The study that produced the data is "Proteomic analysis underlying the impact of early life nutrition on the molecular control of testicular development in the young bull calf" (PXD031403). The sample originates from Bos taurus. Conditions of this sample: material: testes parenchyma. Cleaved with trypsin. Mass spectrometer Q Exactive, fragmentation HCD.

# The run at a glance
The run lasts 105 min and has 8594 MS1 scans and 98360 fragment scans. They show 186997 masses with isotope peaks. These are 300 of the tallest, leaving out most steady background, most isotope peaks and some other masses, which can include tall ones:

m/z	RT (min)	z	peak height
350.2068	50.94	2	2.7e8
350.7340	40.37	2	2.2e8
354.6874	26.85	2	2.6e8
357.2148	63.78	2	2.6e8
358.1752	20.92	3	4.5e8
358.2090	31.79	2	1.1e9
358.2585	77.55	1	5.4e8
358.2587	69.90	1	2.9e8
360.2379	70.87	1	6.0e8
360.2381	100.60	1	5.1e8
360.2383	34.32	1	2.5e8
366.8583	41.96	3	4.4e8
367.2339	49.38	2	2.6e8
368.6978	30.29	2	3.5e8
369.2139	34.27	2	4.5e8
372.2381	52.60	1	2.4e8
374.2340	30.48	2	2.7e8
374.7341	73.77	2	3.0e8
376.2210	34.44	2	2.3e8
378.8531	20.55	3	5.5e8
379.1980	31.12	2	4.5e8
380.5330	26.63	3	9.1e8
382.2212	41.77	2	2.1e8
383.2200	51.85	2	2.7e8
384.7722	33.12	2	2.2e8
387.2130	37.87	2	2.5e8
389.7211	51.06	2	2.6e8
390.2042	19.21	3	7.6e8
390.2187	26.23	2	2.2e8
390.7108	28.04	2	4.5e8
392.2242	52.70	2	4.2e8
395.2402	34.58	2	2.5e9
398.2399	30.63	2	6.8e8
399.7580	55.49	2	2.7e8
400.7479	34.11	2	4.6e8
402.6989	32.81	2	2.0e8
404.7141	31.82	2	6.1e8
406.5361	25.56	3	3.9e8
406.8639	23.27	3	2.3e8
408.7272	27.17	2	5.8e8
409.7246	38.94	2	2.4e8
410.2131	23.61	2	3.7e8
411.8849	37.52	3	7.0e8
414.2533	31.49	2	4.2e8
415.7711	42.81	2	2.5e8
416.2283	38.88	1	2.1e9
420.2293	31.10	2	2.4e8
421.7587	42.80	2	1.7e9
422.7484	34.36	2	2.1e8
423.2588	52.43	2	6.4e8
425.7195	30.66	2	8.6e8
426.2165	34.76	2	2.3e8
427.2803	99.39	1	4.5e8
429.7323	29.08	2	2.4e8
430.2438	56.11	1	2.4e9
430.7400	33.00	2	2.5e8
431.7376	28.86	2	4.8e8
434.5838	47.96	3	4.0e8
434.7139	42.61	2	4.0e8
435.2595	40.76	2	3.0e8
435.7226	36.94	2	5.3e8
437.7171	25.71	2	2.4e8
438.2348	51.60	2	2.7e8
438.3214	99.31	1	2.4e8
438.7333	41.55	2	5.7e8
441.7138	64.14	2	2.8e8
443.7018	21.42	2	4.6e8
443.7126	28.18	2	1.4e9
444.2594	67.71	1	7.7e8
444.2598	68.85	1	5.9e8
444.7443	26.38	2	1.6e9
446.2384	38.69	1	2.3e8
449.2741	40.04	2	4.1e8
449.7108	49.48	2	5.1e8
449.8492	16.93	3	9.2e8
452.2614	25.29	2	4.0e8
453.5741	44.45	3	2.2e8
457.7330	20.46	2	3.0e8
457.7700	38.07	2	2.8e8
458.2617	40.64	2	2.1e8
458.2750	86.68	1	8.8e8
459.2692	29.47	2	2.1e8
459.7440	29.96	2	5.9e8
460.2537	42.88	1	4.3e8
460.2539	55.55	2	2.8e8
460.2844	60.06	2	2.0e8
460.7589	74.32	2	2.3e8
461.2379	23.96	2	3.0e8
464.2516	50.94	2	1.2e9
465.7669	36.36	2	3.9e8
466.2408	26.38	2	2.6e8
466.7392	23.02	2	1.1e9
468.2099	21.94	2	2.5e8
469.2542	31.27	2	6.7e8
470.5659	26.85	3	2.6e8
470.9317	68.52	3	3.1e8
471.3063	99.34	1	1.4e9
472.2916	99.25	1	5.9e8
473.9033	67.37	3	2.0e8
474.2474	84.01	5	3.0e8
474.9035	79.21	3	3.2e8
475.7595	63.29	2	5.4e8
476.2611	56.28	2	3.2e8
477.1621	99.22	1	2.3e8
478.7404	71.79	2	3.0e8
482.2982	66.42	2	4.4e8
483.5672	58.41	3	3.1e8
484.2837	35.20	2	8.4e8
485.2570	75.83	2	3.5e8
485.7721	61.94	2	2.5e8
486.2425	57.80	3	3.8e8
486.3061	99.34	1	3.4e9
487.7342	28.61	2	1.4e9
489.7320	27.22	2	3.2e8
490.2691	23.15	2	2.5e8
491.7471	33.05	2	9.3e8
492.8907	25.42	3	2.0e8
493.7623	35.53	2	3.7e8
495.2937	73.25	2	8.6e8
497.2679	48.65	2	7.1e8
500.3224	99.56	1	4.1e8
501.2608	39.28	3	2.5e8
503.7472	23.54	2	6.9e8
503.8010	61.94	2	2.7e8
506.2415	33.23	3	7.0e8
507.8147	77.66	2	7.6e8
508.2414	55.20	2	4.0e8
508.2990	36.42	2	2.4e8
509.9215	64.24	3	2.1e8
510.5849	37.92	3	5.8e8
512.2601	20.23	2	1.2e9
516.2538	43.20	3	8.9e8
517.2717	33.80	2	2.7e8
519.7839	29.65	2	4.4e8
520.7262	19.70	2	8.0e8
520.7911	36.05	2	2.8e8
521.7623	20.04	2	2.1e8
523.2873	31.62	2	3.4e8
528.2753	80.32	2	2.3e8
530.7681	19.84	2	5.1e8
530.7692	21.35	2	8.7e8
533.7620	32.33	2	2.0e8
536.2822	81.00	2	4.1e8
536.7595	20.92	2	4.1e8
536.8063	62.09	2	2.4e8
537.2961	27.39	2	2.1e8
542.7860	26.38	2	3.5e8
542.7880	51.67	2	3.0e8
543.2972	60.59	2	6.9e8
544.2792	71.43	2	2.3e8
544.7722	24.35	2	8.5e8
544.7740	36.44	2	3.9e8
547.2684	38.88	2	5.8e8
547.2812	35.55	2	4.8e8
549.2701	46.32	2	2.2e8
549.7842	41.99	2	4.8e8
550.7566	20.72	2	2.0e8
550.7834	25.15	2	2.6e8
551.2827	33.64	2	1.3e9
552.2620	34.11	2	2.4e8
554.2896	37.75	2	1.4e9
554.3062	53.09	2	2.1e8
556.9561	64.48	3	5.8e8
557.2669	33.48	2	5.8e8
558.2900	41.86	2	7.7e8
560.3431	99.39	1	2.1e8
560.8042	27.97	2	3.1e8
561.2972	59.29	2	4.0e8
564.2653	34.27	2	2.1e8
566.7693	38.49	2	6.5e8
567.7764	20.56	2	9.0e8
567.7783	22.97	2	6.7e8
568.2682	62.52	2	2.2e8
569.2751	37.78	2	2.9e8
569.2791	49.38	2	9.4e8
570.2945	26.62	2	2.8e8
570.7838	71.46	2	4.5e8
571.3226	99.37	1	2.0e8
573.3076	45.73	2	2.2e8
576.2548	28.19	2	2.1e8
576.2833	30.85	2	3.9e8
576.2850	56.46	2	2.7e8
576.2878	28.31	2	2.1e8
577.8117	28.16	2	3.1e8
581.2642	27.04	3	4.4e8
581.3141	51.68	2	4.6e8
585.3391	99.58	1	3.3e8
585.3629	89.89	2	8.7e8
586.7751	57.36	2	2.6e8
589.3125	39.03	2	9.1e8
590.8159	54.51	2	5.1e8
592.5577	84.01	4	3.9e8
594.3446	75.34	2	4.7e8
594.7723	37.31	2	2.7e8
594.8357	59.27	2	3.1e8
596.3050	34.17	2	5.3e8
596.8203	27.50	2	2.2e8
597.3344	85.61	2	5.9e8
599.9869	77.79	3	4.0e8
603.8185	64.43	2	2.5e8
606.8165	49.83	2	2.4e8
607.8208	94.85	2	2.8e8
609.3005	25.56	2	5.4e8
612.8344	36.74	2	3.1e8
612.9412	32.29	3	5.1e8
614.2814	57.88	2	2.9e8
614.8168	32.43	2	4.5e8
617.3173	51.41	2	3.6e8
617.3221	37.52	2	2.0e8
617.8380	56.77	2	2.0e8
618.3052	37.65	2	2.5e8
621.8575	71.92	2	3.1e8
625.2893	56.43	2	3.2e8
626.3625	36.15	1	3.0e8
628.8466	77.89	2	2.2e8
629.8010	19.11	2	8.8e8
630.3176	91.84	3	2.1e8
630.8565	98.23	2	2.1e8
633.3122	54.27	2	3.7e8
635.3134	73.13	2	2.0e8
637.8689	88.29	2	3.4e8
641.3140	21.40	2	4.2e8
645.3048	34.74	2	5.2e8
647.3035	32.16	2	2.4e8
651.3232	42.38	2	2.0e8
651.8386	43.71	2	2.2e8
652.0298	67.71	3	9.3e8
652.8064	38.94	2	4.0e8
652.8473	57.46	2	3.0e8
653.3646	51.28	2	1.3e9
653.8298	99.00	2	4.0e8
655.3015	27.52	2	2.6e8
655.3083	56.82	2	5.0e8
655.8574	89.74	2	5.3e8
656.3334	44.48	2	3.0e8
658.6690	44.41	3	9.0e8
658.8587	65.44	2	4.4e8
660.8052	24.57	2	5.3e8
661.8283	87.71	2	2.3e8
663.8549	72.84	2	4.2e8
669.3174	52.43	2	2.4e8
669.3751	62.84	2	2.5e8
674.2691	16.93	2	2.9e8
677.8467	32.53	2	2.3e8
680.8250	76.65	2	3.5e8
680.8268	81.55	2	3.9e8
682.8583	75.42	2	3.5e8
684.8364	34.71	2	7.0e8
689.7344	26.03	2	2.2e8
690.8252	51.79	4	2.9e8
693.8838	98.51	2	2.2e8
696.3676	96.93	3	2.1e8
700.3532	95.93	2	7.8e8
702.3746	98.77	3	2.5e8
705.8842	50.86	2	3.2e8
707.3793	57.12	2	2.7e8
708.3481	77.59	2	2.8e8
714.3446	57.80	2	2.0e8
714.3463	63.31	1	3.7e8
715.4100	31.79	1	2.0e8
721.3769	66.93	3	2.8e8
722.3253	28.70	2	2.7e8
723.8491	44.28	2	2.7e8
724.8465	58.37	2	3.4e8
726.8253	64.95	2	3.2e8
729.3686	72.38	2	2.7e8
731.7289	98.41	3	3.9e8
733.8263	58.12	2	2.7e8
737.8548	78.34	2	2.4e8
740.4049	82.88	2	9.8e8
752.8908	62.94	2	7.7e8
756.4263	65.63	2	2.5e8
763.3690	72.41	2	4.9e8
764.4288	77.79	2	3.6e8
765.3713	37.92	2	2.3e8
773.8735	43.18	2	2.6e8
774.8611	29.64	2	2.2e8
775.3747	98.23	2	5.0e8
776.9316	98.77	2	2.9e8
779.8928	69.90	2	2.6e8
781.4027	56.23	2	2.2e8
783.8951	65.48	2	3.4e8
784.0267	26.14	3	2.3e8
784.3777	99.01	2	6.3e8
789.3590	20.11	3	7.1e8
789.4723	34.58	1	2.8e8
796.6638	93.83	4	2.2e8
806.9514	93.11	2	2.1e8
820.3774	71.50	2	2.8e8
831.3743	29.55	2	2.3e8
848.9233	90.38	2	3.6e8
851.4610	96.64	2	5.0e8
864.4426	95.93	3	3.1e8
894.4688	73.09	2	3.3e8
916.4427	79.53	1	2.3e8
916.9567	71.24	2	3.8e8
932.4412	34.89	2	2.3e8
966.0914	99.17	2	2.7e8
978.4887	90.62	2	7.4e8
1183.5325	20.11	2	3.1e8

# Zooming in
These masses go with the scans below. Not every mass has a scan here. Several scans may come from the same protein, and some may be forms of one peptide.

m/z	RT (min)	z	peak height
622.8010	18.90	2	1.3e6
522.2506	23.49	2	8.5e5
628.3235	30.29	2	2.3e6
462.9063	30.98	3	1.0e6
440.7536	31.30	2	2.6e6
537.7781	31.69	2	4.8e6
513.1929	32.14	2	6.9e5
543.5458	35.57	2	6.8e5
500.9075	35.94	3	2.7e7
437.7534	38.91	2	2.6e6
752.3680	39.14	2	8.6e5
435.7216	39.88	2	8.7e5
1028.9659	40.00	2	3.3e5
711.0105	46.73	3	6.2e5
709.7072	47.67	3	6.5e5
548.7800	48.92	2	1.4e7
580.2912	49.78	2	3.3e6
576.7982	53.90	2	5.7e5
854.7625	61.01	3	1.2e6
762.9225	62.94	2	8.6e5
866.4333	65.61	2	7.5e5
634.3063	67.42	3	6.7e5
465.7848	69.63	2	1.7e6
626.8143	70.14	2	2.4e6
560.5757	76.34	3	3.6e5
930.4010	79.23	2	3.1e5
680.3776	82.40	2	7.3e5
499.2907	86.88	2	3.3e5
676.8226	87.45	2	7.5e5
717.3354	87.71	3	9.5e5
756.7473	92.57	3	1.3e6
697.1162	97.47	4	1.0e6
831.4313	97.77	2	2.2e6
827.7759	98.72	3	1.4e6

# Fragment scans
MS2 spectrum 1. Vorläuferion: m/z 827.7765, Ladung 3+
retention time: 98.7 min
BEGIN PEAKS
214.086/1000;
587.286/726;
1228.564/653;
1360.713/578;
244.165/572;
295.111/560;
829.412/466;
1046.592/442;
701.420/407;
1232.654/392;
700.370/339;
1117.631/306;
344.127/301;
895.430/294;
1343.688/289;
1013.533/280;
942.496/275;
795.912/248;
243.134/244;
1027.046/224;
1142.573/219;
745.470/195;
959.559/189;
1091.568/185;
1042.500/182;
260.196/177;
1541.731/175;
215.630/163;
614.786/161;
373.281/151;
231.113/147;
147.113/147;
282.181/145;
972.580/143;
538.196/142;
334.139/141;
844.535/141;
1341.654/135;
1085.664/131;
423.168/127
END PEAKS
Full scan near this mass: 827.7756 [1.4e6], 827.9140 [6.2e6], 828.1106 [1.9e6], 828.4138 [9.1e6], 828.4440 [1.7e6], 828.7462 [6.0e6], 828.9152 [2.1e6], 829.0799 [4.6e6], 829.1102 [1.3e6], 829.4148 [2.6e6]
Ions assigned: y1 +K (147.11), y7 (701.42), y10 +SAI (972.58), y11 +I (1085.66), y20++ (1027.05), y21++ +E (1091.57), b3-H2O (282.18)
Assignment: VSLEDSSLEADHIISAIPASVLSK
Est. probability: 90%
Another precursor seems to contribute: FM[+15.9949]QDASDVMQLLLK/2 at m/z 827.91, with y2 (260.20), b2 (295.11), y3 (373.28), b3 (423.17), b4 (538.20), y6 (745.47), y7 (844.54), y8 (959.56), y9 (1046.59), y10 (1117.63), y11 (1232.65), y12 (1360.71)

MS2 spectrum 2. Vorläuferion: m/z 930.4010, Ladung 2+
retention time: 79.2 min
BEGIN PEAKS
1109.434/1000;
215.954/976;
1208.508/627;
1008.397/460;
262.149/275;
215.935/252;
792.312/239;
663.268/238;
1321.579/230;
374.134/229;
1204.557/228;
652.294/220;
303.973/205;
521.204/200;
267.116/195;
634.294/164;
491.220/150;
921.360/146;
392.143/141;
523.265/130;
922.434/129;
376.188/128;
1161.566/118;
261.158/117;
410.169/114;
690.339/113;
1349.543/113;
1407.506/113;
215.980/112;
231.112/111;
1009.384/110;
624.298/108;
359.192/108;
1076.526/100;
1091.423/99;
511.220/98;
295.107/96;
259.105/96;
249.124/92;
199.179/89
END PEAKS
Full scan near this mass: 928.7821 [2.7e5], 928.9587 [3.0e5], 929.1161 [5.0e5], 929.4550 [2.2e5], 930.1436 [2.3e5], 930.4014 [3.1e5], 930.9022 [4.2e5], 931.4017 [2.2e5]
Ions assigned: y2 +SR (262.15), y4 +ND (491.22), y6 +GD (663.27), y7 +E (792.31), y8 +E (921.36), y9 +S (1008.40), y10 +T (1109.43), y11 +V (1208.51), y12 +L (1321.58), b3 +EFD (392.14), b5 +FL (652.29), y10-H2O (1091.42), b2-H2O (259.11), b3-H2O (374.13), b4-H2O (521.20), b5-H2O (634.29), a2 (249.12), a5 (624.30), internal-FL (261.16), internal-DFL (376.19), internal-FDF (410.17)
Assignment: EFDFLVTSEEGDNDSR
Est. probability: 99%

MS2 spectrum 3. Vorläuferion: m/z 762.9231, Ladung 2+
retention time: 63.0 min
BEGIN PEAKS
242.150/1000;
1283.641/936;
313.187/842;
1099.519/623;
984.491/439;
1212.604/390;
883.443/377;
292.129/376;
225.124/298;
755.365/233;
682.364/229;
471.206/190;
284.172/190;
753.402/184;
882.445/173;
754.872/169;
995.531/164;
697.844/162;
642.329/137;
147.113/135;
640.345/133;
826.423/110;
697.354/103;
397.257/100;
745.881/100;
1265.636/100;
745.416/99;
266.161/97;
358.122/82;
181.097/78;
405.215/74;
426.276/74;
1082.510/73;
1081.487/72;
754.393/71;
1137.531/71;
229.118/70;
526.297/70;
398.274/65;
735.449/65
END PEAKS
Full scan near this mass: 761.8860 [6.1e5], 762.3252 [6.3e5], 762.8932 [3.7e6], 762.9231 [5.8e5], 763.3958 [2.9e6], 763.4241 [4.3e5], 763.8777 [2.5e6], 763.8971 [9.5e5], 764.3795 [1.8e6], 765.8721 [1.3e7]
Ions assigned: y7 (682.36), y8 +A (753.40), y9 +E (882.45), y10 +L (995.53)
Assignment: ITTTLLEAPANPAGR
Est. probability: 90%

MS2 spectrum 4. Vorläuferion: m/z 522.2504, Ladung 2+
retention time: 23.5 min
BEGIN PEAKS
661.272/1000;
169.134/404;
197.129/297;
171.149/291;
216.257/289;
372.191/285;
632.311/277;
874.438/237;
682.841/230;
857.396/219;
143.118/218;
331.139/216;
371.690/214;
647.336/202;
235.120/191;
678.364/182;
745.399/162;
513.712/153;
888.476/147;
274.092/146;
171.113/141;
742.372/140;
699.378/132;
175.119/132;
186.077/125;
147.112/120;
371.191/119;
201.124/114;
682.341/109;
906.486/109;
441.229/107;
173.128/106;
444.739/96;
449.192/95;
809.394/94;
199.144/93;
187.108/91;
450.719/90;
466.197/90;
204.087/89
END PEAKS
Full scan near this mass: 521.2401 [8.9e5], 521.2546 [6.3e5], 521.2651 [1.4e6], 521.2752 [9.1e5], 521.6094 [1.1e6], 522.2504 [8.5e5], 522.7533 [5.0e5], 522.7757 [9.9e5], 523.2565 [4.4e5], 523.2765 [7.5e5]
Ions assigned: y1 +R (175.12), y3 +NC[+57.0215] (449.19), y5 +PD (661.27), y5++ (331.14), y7 +PV (857.40), b2 +VS (187.11)
Assignment: VSPVPDNC[+57.0215]R
Est. probability: 95%

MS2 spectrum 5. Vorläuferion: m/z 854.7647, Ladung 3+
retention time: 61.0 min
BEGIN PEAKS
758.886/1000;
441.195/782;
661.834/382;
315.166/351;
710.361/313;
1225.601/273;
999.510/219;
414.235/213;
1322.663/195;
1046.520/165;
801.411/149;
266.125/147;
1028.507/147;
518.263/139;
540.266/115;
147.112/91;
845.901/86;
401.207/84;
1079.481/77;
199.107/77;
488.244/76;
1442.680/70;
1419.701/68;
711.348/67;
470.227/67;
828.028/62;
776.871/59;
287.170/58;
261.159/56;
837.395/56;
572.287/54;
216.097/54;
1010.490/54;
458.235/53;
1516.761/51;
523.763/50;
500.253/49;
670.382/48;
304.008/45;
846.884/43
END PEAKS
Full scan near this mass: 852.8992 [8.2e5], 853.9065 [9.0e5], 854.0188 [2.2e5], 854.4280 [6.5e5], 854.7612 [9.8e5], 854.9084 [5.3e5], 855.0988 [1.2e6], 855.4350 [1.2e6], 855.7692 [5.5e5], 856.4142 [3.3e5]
Ions assigned: y1 +K (147.11), y8 (801.41), y8++ (401.21), y10 +PT (999.51), y10++ (500.25), y12 +PE (1225.60), y13 +P (1322.66), y13++ (661.83), y14 +P (1419.70), y14++ (710.36), y15 +P (1516.76), y15++ (758.89), b2 +LF (261.16), b11 (1046.52), b5-H2O (488.24), b11-H2O (1028.51), internal-TP (199.11), internal-SQ (216.10), internal-PATEA (470.23), internal-PPPPE (518.26)
Assignment: LFGSTPATEAAPPPPEPTPAAEASQK
Est. probability: 90%

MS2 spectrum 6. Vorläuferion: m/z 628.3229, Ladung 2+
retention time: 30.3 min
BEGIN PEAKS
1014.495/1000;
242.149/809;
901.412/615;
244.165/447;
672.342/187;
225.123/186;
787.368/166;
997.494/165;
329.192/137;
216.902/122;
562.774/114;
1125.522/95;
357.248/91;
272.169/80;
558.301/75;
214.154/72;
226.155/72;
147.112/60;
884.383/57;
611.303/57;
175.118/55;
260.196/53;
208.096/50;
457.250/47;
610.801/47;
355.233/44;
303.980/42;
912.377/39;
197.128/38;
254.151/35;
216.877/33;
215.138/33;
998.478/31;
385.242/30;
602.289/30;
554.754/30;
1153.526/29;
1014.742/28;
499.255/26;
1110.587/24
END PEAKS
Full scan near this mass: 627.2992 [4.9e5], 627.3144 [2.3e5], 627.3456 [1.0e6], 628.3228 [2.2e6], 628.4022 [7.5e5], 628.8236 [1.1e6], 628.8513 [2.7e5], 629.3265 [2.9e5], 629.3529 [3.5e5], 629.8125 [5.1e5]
Ions assigned: y1 +R (175.12), y2 +P (272.17), y3 +G (329.19), y4 +Q (457.25), y5 +T (558.30), y6 +N (672.34), y7 +D (787.37), y8 +N (901.41), y9 +I (1014.50), b2 +LQ (242.15), b3 +I (355.23), y8-NH3 (884.38), y10-NH3 (1125.52), y10-H2O++ (562.77), b2-NH3 (225.12), a2 (214.15)
Assignment: LQINDNTQGPR
Est. probability: 99%

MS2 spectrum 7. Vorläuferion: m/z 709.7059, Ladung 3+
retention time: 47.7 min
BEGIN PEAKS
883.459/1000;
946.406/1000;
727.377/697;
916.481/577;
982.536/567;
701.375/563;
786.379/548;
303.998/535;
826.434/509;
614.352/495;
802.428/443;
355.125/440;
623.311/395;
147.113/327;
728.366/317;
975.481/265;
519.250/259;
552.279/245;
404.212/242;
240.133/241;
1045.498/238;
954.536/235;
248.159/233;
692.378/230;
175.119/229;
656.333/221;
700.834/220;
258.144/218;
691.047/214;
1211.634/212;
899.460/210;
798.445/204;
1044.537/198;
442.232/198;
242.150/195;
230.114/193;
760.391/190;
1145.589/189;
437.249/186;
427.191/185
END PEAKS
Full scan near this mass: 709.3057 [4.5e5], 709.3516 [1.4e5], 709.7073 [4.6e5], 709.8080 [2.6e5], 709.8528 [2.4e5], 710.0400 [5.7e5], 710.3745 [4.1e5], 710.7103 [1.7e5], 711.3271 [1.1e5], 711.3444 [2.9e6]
Ions assigned: y1 +K (147.11), y4 +GAE (404.21), y6 +PL (614.35), y7 +S (701.38), y8 +T (802.43), y9 +N (916.48), y10 +Q (1044.54), y11 +T (1145.59), b5 (656.33), b6 +A (727.38), b7 +V (826.43), b8 +G (883.46), b8++ (442.23), b9 +V (982.54), b11 +TQ (1211.63), y2-H2O (258.14), y9-NH3 (899.46), a7 (798.45), a9 (954.54), internal-TQ (230.11), internal-LGA (242.15)
Assignment: RLEEQAVGVTQNTSPLGAEK
Est. probability: 99%
Another precursor seems to contribute: EAGDVC[+57.0215]YADVYR/2 at m/z 709.31, with y1 (175.12), y3 (437.25), y4 (552.28), y5 (623.31), y6 (786.38), y7 (946.41)

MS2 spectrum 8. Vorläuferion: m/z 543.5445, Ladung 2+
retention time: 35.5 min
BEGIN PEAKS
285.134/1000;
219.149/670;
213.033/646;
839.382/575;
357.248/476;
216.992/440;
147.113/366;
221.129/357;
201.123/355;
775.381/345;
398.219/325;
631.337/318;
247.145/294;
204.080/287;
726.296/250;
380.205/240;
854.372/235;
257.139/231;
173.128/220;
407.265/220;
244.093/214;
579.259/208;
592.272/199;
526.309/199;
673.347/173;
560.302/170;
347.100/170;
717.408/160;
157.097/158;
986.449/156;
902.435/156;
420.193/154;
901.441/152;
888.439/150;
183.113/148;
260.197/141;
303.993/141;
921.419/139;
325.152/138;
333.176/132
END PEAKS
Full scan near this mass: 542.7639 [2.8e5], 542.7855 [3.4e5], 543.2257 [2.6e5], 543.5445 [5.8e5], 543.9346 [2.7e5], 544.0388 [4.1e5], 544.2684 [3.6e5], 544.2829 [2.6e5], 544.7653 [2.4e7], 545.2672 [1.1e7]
Ions assigned: no ion series assigned
Assignment: unassigned

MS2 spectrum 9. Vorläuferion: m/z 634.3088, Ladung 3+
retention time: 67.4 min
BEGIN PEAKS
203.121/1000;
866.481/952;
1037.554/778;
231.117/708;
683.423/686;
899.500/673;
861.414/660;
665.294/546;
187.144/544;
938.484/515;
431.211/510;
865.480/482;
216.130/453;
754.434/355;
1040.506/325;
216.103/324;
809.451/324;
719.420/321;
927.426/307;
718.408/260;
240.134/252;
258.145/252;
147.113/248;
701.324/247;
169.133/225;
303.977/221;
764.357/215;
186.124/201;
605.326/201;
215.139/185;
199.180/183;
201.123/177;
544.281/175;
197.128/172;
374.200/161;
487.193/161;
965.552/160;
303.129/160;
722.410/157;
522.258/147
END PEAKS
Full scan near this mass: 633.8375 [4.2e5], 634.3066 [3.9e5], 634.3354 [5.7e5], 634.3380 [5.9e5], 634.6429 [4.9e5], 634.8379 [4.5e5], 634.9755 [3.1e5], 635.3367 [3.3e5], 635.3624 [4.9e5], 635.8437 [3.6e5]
Ions assigned: y1 +K (147.11), y6 (665.29), y7 +V (764.36), y8 +P (861.41), y8++ (431.21), b2 +TI (215.14), b6 (701.32), b8 +PE (927.43), b9 +L (1040.51), y2-NH3 (201.12), b2-H2O (197.13), a2 (187.14), internal-DFHS (487.19)
Assignment: TIDFHSPELPVTC[+57.0215]GEAK
Est. probability: 90%

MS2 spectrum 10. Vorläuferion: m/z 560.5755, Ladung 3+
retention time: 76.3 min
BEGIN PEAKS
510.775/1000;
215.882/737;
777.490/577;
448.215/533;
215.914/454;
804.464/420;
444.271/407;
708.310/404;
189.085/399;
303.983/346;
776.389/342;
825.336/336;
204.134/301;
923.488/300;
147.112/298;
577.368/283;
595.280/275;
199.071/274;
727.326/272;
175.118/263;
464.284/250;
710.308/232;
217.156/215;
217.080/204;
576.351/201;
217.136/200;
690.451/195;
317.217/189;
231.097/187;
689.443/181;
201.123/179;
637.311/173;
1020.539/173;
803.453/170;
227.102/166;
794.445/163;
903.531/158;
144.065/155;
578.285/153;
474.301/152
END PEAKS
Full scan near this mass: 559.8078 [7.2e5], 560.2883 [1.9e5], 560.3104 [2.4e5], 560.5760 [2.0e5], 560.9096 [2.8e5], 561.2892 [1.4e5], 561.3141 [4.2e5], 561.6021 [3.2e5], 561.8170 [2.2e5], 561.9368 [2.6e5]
Ions assigned: y1 +R (175.12), y4 +SEG (448.22), y5 +F (595.28), y6 +D (710.31), y7 +D (825.34), b6 (708.31)
Assignment: HPNLDMFDDFSEGR
Est. probability: 90%
Another precursor seems to contribute: DTQSIIFLGK/2 at m/z 561.31, with y1 (147.11), y2 (204.13), b2 (217.08), y3 (317.22), y4 (464.28), y5 (577.37), y6 (690.45)

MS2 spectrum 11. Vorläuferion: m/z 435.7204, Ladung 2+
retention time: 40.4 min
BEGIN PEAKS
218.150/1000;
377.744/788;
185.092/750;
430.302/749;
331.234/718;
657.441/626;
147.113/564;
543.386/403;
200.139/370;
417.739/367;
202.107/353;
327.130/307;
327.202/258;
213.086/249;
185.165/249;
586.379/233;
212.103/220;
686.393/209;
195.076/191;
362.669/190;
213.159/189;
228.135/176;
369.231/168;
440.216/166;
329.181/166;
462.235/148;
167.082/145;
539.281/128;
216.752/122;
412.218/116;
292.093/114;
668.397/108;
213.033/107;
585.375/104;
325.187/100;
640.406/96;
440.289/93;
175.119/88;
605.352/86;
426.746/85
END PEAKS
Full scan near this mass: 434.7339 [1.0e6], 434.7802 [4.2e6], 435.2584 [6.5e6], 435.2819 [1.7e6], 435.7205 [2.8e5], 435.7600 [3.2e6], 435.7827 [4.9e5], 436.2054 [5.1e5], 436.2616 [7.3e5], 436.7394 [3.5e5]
Ions assigned: no ion series assigned
Assignment: no reliable match
Seems to contain ions of: DPNIVIAK/2 at m/z 435.26, with y1 (147.11), b2 (213.09), y2 (218.15), b3 (327.13), y3 (331.23), y4 (430.30), b4 (440.22), b5 (539.28), y5 (543.39)

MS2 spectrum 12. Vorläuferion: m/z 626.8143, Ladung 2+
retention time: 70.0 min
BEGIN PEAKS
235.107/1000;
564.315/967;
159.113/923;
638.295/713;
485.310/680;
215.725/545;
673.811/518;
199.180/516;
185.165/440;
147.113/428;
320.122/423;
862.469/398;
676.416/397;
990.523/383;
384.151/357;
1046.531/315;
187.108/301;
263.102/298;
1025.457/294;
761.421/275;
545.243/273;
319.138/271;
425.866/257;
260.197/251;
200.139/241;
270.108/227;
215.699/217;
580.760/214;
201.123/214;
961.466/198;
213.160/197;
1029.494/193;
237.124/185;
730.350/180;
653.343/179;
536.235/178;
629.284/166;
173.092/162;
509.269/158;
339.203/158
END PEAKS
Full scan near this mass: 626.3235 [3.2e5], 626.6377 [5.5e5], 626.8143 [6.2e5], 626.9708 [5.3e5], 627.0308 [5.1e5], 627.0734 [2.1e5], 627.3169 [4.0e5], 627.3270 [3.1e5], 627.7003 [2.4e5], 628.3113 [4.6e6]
Ions assigned: y1 +K (147.11), y4 +PLQ (485.31), y6 +FE (761.42), y7 +T (862.47), y9 +GA (990.52), b2 +DF (263.10), b3 +G (320.12), a2 (235.11), internal-PLQ (339.20)
Assignment: DFGATFEPLQK
Est. probability: 98%

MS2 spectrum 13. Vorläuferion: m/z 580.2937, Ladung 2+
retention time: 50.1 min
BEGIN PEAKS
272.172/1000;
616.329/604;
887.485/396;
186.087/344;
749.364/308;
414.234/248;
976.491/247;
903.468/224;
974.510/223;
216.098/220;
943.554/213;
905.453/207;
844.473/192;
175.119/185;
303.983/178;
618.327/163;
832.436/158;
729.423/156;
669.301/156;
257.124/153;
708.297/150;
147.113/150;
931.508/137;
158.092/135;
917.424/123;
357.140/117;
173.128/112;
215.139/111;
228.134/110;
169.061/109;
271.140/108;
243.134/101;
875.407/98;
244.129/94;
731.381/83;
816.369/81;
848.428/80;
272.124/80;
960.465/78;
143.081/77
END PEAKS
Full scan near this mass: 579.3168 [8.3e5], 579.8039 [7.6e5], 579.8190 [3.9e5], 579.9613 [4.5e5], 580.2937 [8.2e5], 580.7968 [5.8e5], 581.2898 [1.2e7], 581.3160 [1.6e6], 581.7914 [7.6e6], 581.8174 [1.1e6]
Ions assigned: y1 +R (175.12), y5 (731.38), y6 +T (832.44), y7 +A (903.47), y8 +A (974.51), b2 +NA (186.09), b3 +A (257.12), b2-NH3 (169.06), a2 (158.09), internal-AAT (244.13)
Assignment: NAAATELWQR
Est. probability: 90%
Another precursor seems to contribute: GQAGVM[+15.9949]GFPGPK/2 at m/z 581.29, with y1 (147.11), y7 (749.36), y8 (848.43), y9 (905.45), y10 (976.49)

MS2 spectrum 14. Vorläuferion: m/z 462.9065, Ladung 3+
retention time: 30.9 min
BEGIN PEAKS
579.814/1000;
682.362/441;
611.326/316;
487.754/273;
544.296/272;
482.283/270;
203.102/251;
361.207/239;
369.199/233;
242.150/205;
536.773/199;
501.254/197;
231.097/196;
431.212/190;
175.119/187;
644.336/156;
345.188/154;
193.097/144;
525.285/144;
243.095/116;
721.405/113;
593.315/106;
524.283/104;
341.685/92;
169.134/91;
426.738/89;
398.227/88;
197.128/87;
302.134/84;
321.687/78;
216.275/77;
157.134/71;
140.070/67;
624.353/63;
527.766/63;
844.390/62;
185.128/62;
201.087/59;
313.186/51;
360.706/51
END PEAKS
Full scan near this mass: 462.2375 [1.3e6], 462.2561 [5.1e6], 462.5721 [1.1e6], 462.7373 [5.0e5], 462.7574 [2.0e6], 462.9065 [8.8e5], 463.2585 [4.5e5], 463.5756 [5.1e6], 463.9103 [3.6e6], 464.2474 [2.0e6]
Ions assigned: y1 +R (175.12), y5++ (321.69), y8++ +TEE (501.25), y9++ +A (536.77), y10++ +L (593.32), b2 +EA (201.09), y5-H2O (624.35), y9-H2O++ (527.77)
Assignment: EALATEEPRVDR picked at isotope +1
Est. probability: 90%

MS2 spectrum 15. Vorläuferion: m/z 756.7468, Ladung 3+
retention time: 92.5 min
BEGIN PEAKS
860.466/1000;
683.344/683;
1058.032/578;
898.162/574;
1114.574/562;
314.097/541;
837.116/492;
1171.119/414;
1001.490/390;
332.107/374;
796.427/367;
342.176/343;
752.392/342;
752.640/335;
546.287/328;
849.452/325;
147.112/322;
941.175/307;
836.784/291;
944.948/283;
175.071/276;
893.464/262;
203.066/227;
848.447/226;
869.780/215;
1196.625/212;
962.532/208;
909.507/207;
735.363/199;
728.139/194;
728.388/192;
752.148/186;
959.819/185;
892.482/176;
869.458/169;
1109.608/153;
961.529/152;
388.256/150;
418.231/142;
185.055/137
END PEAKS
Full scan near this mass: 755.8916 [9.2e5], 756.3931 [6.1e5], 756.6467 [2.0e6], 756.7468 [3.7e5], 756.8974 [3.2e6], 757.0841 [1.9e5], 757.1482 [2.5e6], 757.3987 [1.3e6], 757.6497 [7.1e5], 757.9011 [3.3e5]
Ions assigned: no ion series assigned
Assignment: no confident match

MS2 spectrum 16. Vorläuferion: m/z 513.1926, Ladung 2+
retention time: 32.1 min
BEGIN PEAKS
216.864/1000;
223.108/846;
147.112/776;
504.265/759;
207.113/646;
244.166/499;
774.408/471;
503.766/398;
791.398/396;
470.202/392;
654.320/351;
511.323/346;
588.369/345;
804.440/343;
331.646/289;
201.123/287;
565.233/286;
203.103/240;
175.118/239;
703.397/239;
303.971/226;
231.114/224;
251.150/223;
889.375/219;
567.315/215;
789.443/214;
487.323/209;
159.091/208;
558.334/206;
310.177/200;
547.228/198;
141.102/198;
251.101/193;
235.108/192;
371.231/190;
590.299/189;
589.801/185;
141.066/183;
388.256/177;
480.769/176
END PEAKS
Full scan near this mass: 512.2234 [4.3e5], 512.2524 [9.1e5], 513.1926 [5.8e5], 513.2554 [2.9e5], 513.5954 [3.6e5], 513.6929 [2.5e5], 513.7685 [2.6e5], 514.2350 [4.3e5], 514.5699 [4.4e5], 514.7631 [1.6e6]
Ions assigned: no ion series assigned
Assignment: unassigned

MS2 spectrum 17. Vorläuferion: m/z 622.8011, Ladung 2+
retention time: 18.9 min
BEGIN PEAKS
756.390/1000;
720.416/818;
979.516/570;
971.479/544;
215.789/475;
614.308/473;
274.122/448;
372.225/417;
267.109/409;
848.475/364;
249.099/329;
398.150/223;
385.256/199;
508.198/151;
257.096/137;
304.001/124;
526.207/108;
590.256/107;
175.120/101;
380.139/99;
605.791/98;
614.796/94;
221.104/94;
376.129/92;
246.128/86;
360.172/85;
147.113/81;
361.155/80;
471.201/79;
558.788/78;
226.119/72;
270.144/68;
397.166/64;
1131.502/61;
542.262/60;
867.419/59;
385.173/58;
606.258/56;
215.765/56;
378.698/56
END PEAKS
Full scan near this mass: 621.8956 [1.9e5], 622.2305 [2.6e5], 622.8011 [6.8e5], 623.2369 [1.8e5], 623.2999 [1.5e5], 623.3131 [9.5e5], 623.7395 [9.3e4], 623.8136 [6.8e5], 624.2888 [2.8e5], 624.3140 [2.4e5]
Ions assigned: y1 +K (147.11), y3 +PQ (372.23), y7 (756.39), y7++ (378.70), y9 +SQ (971.48), y10 +C[+57.0215] (1131.50), b2 +IC[+57.0215] (274.12), b3 +S (361.16), y8-NH3 (867.42), b4-H2O (471.20), a2 (246.13), internal-C[+57.0215]SQ (376.13), internal-PSAE (385.17)
Assignment: IC[+57.0215]SQPSAEPQK
Est. probability: 99%

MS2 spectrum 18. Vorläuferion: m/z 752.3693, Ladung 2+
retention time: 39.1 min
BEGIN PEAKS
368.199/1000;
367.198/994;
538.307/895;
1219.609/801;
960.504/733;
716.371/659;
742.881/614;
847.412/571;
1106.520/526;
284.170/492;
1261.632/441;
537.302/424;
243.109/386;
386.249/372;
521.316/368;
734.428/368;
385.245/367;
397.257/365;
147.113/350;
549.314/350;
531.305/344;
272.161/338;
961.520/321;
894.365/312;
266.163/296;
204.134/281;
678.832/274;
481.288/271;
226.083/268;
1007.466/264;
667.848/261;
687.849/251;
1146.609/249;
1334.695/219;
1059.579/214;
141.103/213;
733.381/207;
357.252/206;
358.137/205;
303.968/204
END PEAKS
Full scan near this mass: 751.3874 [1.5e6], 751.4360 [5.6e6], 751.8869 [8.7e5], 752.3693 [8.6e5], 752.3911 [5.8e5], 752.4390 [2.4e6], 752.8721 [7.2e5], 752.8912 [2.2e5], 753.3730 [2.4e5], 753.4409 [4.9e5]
Ions assigned: y1 +K (147.11), y7 (733.38), y8 +N (847.41), y9 +I (960.50), y10 +V (1059.58), y11 +S (1146.61), y12 +D (1261.63), b2 +NQ (243.11), b3 +D (358.14), b2-NH3 (226.08)
Assignment: NQDSVINGTEAEVK
Est. probability: 99%

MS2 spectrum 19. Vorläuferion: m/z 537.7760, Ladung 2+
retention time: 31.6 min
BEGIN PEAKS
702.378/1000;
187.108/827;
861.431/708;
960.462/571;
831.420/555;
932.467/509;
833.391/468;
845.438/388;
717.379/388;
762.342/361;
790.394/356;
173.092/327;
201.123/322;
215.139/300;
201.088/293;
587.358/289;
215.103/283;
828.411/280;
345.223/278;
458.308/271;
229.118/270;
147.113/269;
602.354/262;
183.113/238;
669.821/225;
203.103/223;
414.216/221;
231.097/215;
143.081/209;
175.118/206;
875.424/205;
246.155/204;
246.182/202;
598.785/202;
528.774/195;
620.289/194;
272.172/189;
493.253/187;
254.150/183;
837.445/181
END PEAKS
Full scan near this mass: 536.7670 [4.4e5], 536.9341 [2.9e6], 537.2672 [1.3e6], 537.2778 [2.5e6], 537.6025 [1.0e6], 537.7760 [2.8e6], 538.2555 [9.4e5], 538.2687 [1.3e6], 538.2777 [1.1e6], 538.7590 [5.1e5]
Ions assigned: y1 +R (175.12), y2 +A (246.16), y3 +V (345.22), y4 +L (458.31), y6 +DE (702.38), y7 +E (831.42), y8 +T (932.47), b2 +AA (143.08), y9-H2O++ (493.25), p-H2O++ (528.77)
Assignment: AATEDELVAR
Est. probability: 99%

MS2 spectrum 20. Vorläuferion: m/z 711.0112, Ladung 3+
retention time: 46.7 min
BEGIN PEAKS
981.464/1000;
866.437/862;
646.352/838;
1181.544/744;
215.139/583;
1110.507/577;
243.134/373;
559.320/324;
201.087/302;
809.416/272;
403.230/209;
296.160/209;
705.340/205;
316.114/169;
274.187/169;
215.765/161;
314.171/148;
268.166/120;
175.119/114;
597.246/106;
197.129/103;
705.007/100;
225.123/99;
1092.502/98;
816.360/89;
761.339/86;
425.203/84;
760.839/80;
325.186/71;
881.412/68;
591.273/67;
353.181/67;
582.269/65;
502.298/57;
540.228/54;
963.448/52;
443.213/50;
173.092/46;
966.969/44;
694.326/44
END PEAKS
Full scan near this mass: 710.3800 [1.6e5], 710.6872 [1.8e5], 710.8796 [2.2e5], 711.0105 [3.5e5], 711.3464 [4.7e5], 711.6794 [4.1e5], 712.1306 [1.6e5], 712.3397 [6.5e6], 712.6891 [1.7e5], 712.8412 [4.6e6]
Ions assigned: y1 +R (175.12), y14++ (760.84), y16++ +LQ (881.41), y15-NH3++ (816.36), b4-NH3 (353.18), p-H2O+++ (705.01), p-NH3+++ (705.34), y14++ isotope (761.34)
Assignment: QAGLLQGQGGSHEDYSQSLR
Est. probability: 60%

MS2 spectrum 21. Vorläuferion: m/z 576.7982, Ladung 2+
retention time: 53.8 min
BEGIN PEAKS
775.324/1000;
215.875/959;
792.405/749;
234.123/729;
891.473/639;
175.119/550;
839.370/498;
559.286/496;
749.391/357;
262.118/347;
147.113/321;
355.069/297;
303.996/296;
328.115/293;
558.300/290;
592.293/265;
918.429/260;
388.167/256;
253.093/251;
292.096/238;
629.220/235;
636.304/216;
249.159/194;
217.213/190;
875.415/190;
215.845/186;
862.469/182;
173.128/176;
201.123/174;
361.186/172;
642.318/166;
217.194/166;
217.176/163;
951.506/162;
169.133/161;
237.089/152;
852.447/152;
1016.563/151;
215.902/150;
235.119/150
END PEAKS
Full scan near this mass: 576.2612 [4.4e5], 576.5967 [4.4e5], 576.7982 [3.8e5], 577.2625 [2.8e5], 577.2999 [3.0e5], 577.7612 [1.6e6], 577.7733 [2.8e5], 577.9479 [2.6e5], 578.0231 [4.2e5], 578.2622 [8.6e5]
Ions assigned: y1 +K (147.11), y6 (592.29), y8 +SL (792.41), b2 +NF (262.12), b3 +V (361.19), a2 (234.12)
Assignment: NFVSLSGSVDK
Est. probability: 99%

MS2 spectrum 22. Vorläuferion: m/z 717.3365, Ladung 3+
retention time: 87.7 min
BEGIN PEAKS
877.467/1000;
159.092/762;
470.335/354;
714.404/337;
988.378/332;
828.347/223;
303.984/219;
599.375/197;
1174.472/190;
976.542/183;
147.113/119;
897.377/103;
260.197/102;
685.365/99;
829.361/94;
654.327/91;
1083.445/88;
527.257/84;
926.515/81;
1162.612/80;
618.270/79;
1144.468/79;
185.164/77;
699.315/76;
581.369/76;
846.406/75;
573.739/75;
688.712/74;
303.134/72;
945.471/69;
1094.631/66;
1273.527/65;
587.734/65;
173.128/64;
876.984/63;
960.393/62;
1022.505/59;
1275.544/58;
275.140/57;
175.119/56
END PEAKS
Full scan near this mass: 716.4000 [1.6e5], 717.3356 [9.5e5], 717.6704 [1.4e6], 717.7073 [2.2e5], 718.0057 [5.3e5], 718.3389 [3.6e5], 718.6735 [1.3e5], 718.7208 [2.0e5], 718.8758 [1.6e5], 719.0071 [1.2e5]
Ions assigned: y1 +K (147.11), y2 +L (260.20), y4 +PL (470.34), y5 +E (599.38), y6 +D (714.40), y7 +Y (877.47), y8 +V (976.54), y9 +W (1162.61), b4 (527.26), b6 +DG (699.32), b7 +E (828.35), b8 +C[+57.0215] (988.38), b9 +W (1174.47), b9++ (587.73), b10 +V (1273.53), y5-H2O (581.37), a8 (960.39), immonium W (159.09)
Assignment: LFHEDGEC[+57.0215]WVYDEPLLK
Est. probability: 99%

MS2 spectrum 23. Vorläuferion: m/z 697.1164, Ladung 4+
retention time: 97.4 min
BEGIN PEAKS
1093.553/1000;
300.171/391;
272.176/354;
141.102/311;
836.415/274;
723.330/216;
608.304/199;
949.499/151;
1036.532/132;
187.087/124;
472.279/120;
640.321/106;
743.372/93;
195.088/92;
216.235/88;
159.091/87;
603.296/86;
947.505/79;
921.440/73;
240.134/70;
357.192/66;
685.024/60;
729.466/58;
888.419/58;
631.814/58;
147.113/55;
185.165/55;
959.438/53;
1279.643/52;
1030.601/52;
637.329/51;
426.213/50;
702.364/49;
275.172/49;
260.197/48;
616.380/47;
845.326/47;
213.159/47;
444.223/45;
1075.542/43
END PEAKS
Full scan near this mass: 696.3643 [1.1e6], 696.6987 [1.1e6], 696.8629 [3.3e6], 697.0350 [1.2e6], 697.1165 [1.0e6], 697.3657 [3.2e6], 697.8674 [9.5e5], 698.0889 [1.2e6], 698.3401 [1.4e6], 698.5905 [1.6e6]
Ions assigned: no ion series assigned
Assignment: none found

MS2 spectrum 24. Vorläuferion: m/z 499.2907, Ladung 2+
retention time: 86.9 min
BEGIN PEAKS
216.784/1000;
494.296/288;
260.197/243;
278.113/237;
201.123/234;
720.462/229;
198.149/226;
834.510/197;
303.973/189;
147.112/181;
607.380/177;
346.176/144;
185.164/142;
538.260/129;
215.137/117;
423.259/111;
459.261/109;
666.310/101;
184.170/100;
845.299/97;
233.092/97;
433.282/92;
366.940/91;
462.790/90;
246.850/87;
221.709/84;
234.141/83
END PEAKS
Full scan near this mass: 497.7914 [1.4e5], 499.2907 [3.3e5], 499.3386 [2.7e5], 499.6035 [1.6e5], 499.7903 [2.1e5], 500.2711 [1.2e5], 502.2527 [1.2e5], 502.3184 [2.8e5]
Ions assigned: y1 +K (147.11), y2 +I (260.20), y3 +Y (423.26), y4 +A (494.30), y5 +L (607.38), y6 +L (720.46), y7 +N (834.51), b2 +YN (278.11)
Assignment: YNLLAYIK
Est. probability: 99%

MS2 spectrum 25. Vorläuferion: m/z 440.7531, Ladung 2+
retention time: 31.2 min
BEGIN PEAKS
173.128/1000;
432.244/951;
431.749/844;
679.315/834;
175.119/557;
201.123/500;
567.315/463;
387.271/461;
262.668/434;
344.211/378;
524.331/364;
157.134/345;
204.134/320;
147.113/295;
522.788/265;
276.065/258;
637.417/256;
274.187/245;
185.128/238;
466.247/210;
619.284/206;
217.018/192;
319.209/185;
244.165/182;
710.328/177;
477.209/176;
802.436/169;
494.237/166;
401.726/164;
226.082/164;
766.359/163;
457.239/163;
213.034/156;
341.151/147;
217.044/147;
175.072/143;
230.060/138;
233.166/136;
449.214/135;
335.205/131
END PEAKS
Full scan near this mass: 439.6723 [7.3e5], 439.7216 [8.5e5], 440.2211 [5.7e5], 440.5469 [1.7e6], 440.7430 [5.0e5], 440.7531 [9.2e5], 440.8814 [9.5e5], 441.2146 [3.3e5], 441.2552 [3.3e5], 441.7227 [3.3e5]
Ions assigned: y1 +R (175.12), y2 +V (274.19), y3 +L (387.27), y4 +H (524.33), y4++ (262.67), y5 +L (637.42), y5++ (319.21), b4 (494.24), b2-H2O (226.08), b4-NH3 (477.21), p-H2O++ (431.75), p-NH3++ (432.24)
Assignment: QDLHLVR
Est. probability: 99%

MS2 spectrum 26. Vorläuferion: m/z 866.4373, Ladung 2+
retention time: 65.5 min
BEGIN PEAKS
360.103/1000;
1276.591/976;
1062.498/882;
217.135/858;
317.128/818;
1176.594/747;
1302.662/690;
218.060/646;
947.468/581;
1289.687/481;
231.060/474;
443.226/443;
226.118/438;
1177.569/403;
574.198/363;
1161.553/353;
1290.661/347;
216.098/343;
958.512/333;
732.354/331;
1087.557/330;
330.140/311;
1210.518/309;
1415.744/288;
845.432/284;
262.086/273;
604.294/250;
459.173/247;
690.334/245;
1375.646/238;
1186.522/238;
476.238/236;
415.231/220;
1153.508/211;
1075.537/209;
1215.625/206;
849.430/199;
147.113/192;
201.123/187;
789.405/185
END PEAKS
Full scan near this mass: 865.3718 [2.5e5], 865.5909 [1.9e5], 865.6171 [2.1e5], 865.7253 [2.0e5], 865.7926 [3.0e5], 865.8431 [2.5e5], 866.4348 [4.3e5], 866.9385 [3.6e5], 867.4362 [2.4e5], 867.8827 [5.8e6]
Ions assigned: y1 +K (147.11), y4 +EAE (476.24), y5 +Q (604.29), y6 +Q (732.35), y7 +L (845.43), y8 +L (958.51), y9 +E (1087.56), y10 +Q (1215.63), y11 +S (1302.66), y12 +L (1415.74), b2 +GC[+57.0215] (218.06), b3 +V (317.13)
Assignment: GC[+57.0215]VLSQELLQQEAEK
Est. probability: 99%
Another precursor seems to contribute: SQNIITDSSLNAEAIR/2 at m/z 866.45, with b2 (216.10), b3 (330.14), b4 (443.23), y10 (1075.54), y11 (1176.59)

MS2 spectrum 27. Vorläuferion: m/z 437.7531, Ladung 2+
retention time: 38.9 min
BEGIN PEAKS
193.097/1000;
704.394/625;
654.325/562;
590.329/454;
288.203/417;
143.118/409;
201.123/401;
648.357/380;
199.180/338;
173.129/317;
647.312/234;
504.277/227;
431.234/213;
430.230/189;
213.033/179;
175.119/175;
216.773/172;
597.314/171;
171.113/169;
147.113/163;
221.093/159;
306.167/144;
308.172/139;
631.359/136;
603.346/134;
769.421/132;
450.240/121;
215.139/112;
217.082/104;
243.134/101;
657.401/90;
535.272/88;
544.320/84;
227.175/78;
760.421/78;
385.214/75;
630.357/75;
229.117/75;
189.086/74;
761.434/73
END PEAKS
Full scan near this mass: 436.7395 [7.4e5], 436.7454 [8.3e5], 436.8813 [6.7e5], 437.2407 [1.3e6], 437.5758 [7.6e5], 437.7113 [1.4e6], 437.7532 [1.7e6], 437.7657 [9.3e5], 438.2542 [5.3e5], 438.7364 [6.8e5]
Ions assigned: y1 +R (175.12), y2 +L (288.20), y4 +TD (504.28), y5 +V (603.35), y6 +T (704.39), b2 +AV (171.11), a2 (143.12)
Assignment: AVTVTDLR
Est. probability: 99%

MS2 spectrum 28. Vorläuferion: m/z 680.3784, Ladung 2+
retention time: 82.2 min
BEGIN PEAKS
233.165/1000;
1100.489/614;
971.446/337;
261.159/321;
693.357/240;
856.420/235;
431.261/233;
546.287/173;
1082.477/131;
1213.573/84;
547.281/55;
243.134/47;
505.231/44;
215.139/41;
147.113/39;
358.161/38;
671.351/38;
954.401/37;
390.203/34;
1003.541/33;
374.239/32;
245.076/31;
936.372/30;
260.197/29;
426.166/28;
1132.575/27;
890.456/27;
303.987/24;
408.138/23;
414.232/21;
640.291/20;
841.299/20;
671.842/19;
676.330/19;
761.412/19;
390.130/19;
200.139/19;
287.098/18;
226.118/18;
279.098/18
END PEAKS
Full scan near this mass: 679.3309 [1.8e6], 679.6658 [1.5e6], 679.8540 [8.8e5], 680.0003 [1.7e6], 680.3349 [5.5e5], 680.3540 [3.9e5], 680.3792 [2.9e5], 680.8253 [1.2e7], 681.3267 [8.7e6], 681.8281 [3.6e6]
Ions assigned: y7 (761.41), y8 +E (890.46), y9 +L (1003.54), b3-H2O (226.12)
Assignment: ATALLEEVATSVR
Est. probability: 90%
Another precursor seems to contribute: FLEDYFDGNLK/2 at m/z 680.83, with y1 (147.11), y2 (260.20), b2 (261.16), y3 (374.24), b3 (390.20), y4 (431.26), b4 (505.23), y5 (546.29), y6 (693.36), y7 (856.42), y8 (971.45), y9 (1100.49), y10 (1213.57)

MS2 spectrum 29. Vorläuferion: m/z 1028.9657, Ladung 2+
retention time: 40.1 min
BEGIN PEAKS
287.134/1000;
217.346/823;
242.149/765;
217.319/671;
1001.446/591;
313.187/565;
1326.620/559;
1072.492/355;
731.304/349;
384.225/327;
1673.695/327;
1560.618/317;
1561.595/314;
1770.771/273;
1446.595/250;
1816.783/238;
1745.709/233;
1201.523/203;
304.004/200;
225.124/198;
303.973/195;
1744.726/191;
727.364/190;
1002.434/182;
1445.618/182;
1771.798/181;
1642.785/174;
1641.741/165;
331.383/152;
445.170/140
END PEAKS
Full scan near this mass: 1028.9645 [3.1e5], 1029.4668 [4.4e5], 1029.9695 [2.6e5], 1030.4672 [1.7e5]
Ions assigned: y3 +PGN (287.13), y7 (731.30), y10 +GGR (1001.45), y11 +A (1072.49), y12 +E (1201.52), y14 +DE (1445.62), y15 +D (1560.62), y16 +L (1673.70), y17 +A (1744.73), b2 +LQ (242.15), b3 +A (313.19), b4 +A (384.23), b7 +LDD (727.36), b13 (1326.62), b16 +PAM[+15.9949] (1641.74), b17 +E (1770.77), b2-NH3 (225.12)
Assignment: LQAALDDEEAGGRPAM[+15.9949]EPGN
Est. probability: 80%
Runners-up: LQAALDDEEAGGRP[+15.9949]AMEPGN - 15%

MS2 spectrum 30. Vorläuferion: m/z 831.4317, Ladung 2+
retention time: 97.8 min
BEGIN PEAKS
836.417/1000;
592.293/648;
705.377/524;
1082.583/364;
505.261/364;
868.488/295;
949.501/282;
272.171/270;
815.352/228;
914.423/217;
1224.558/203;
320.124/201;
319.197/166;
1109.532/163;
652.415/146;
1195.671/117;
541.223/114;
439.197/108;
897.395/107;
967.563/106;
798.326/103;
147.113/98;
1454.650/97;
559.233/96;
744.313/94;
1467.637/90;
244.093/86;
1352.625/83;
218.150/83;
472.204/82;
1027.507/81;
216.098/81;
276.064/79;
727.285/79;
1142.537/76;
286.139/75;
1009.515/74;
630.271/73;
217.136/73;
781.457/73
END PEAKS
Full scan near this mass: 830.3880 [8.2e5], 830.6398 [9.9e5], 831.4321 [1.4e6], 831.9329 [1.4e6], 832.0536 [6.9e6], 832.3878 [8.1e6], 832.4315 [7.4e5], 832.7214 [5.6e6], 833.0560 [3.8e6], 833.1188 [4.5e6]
Ions assigned: y2 +PR (272.17), y6 (652.42), y7 +E (781.46), y8 +S (868.49), y9 +V (967.56), y10 +D (1082.58), y11 +I (1195.67), b3 +FGD (320.12)
Assignment: FGDFIDVSEGPLIPR
Est. probability: 99%
Another precursor seems to contribute: AEGSDVANAVLDGADC[+57.0215]IMLSGETAK/3 at m/z 832.06, with y1 (147.11), y2 (218.15), y3 (319.20), y5 (505.26), b6 (559.23), y6 (592.29), b7 (630.27), y7 (705.38), b8 (744.31), b9 (815.35), y8 (836.42), b10 (914.42), y9 (949.50), b11 (1027.51), y10 (1109.53), b12 (1142.54), y11 (1224.56), y13 (1352.63), y14 (1467.64)

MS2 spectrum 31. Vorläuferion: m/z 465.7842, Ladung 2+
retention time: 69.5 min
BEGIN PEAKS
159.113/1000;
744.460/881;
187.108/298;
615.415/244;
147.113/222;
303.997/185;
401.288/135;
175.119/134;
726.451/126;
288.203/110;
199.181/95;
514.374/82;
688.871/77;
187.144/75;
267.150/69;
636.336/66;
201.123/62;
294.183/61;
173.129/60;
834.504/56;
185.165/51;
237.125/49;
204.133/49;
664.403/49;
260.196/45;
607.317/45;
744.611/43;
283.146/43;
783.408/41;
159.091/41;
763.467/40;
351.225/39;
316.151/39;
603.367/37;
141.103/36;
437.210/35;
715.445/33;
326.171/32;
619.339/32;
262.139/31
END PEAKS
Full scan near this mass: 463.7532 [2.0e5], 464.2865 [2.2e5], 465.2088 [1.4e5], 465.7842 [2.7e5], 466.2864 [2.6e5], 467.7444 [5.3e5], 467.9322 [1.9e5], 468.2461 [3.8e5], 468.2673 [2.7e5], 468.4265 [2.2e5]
Ions assigned: y1 +R (175.12), y2 +L (288.20), y3 +L (401.29), y4 +L (514.37), y5 +T (615.42), y6 +E (744.46), b2 +SV (187.11), b3 +E (316.15), y6-H2O (726.45), a2 (159.11)
Assignment: SVETLLLR
Est. probability: 99%

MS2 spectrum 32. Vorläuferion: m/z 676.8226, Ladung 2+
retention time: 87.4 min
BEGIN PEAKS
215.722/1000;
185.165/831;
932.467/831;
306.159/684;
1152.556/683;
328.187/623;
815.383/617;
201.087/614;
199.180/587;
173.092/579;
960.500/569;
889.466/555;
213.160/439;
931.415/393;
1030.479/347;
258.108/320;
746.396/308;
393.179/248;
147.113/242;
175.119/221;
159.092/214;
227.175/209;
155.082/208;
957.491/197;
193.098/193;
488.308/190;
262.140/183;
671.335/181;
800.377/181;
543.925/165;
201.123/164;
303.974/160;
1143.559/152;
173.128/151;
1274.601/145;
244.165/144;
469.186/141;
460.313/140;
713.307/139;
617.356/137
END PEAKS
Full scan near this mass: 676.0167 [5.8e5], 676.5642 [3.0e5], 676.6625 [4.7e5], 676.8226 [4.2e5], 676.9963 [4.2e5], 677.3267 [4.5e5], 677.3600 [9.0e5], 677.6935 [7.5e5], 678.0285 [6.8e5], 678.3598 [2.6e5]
Ions assigned: y1 +K (147.11), y2 +D (262.14), y4 +LL (488.31), y5 +E (617.36), y6 +E (746.40), y7 +W (932.47), y9 +GY (1152.56), b2 +AE (201.09), b3 +G (258.11), a2 (173.09), immonium W (159.09)
Assignment: AEGYWEELLDK
Est. probability: 99%
Another precursor seems to contribute: LISLTDENALAGNEELTVK/3 at m/z 677.36, with b2 (227.18), y4 (460.31), y8 (889.47), b9 (957.49), y9 (960.50)

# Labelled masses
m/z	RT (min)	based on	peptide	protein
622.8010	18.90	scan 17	IC[+57.0215]SQPSAEPQK	SURF6
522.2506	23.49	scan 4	VSPVPDNC[+57.0215]R	DPH6
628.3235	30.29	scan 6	LQINDNTQGPR	SYNE3
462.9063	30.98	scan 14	EALATEEPRVDR picked at isotope +1	SYNE3
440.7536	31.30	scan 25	QDLHLVR	DCPS
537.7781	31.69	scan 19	AATEDELVAR	SYNE3
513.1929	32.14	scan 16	unknown	-
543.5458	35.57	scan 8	unknown	-
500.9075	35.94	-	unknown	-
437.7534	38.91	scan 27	AVTVTDLR	STAMBP
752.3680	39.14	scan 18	NQDSVINGTEAEVK	STRN
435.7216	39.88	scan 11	unknown	-
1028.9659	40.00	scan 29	LQAALDDEEAGGRPAM[+15.9949]EPGN (site uncertain)	HNRNPU
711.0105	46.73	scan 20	QAGLLQGQGGSHEDYSQSLR (uncertain)	SYNE3, if the peptide is right
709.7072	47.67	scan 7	RLEEQAVGVTQNTSPLGAEK	SYNE3
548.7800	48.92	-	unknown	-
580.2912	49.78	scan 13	NAAATELWQR	SYNE3
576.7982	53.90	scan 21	NFVSLSGSVDK	PHF3
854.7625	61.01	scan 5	LFGSTPATEAAPPPPEPTPAAEASQK	RABL6
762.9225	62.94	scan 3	ITTTLLEAPANPAGR	SP110
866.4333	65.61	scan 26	GC[+57.0215]VLSQELLQQEAEK	PPOX
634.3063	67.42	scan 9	TIDFHSPELPVTC[+57.0215]GEAK	SP110
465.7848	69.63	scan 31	SVETLLLR	ACAD9
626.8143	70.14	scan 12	DFGATFEPLQK	SYNE3
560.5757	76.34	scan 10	HPNLDMFDDFSEGR	GATA4
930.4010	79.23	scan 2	EFDFLVTSEEGDNDSR	STRN
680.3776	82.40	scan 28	ATALLEEVATSVR	SYNE3
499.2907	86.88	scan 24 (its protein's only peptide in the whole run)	YNLLAYIK	IFIT3 (rests on one peptide)
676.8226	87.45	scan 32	AEGYWEELLDK	FBXO6
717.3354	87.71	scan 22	LFHEDGEC[+57.0215]WVYDEPLLK	OSBPL9
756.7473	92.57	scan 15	unknown	-
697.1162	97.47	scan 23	unknown	-
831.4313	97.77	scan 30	FGDFIDVSEGPLIPR	MRPL39
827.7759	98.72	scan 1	VSLEDSSLEADHIISAIPASVLSK	PPOX

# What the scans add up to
- Scans 1 and 26: 2 peptides of Protoporphyrinogen oxidase (PPOX, P56602). These scans cover residues 270-293 and 381-395 of its 477 residues.
- Scans 2 and 18: 2 peptides of Striatin (STRN, A0A3Q1MGW7). These scans cover residues 201-214 and 287-302 of its 809 residues.
- Scans 3 and 9: 2 peptides of SP110 nuclear body protein (SP110, E1BAP3). These scans cover residues 113-127 and 465-481 of its 737 residues.
- Scans 6, 7, 12, 13, 14, 19 and 28: 7 peptides of Nesprin-3 (SYNE3, A0AAA9SDZ4). These scans cover residues 137-147, 388-407, 475-484, 493-504, 545-554, 625-637 and 662-672 of its 1086 residues. Scan 20 may belong here too.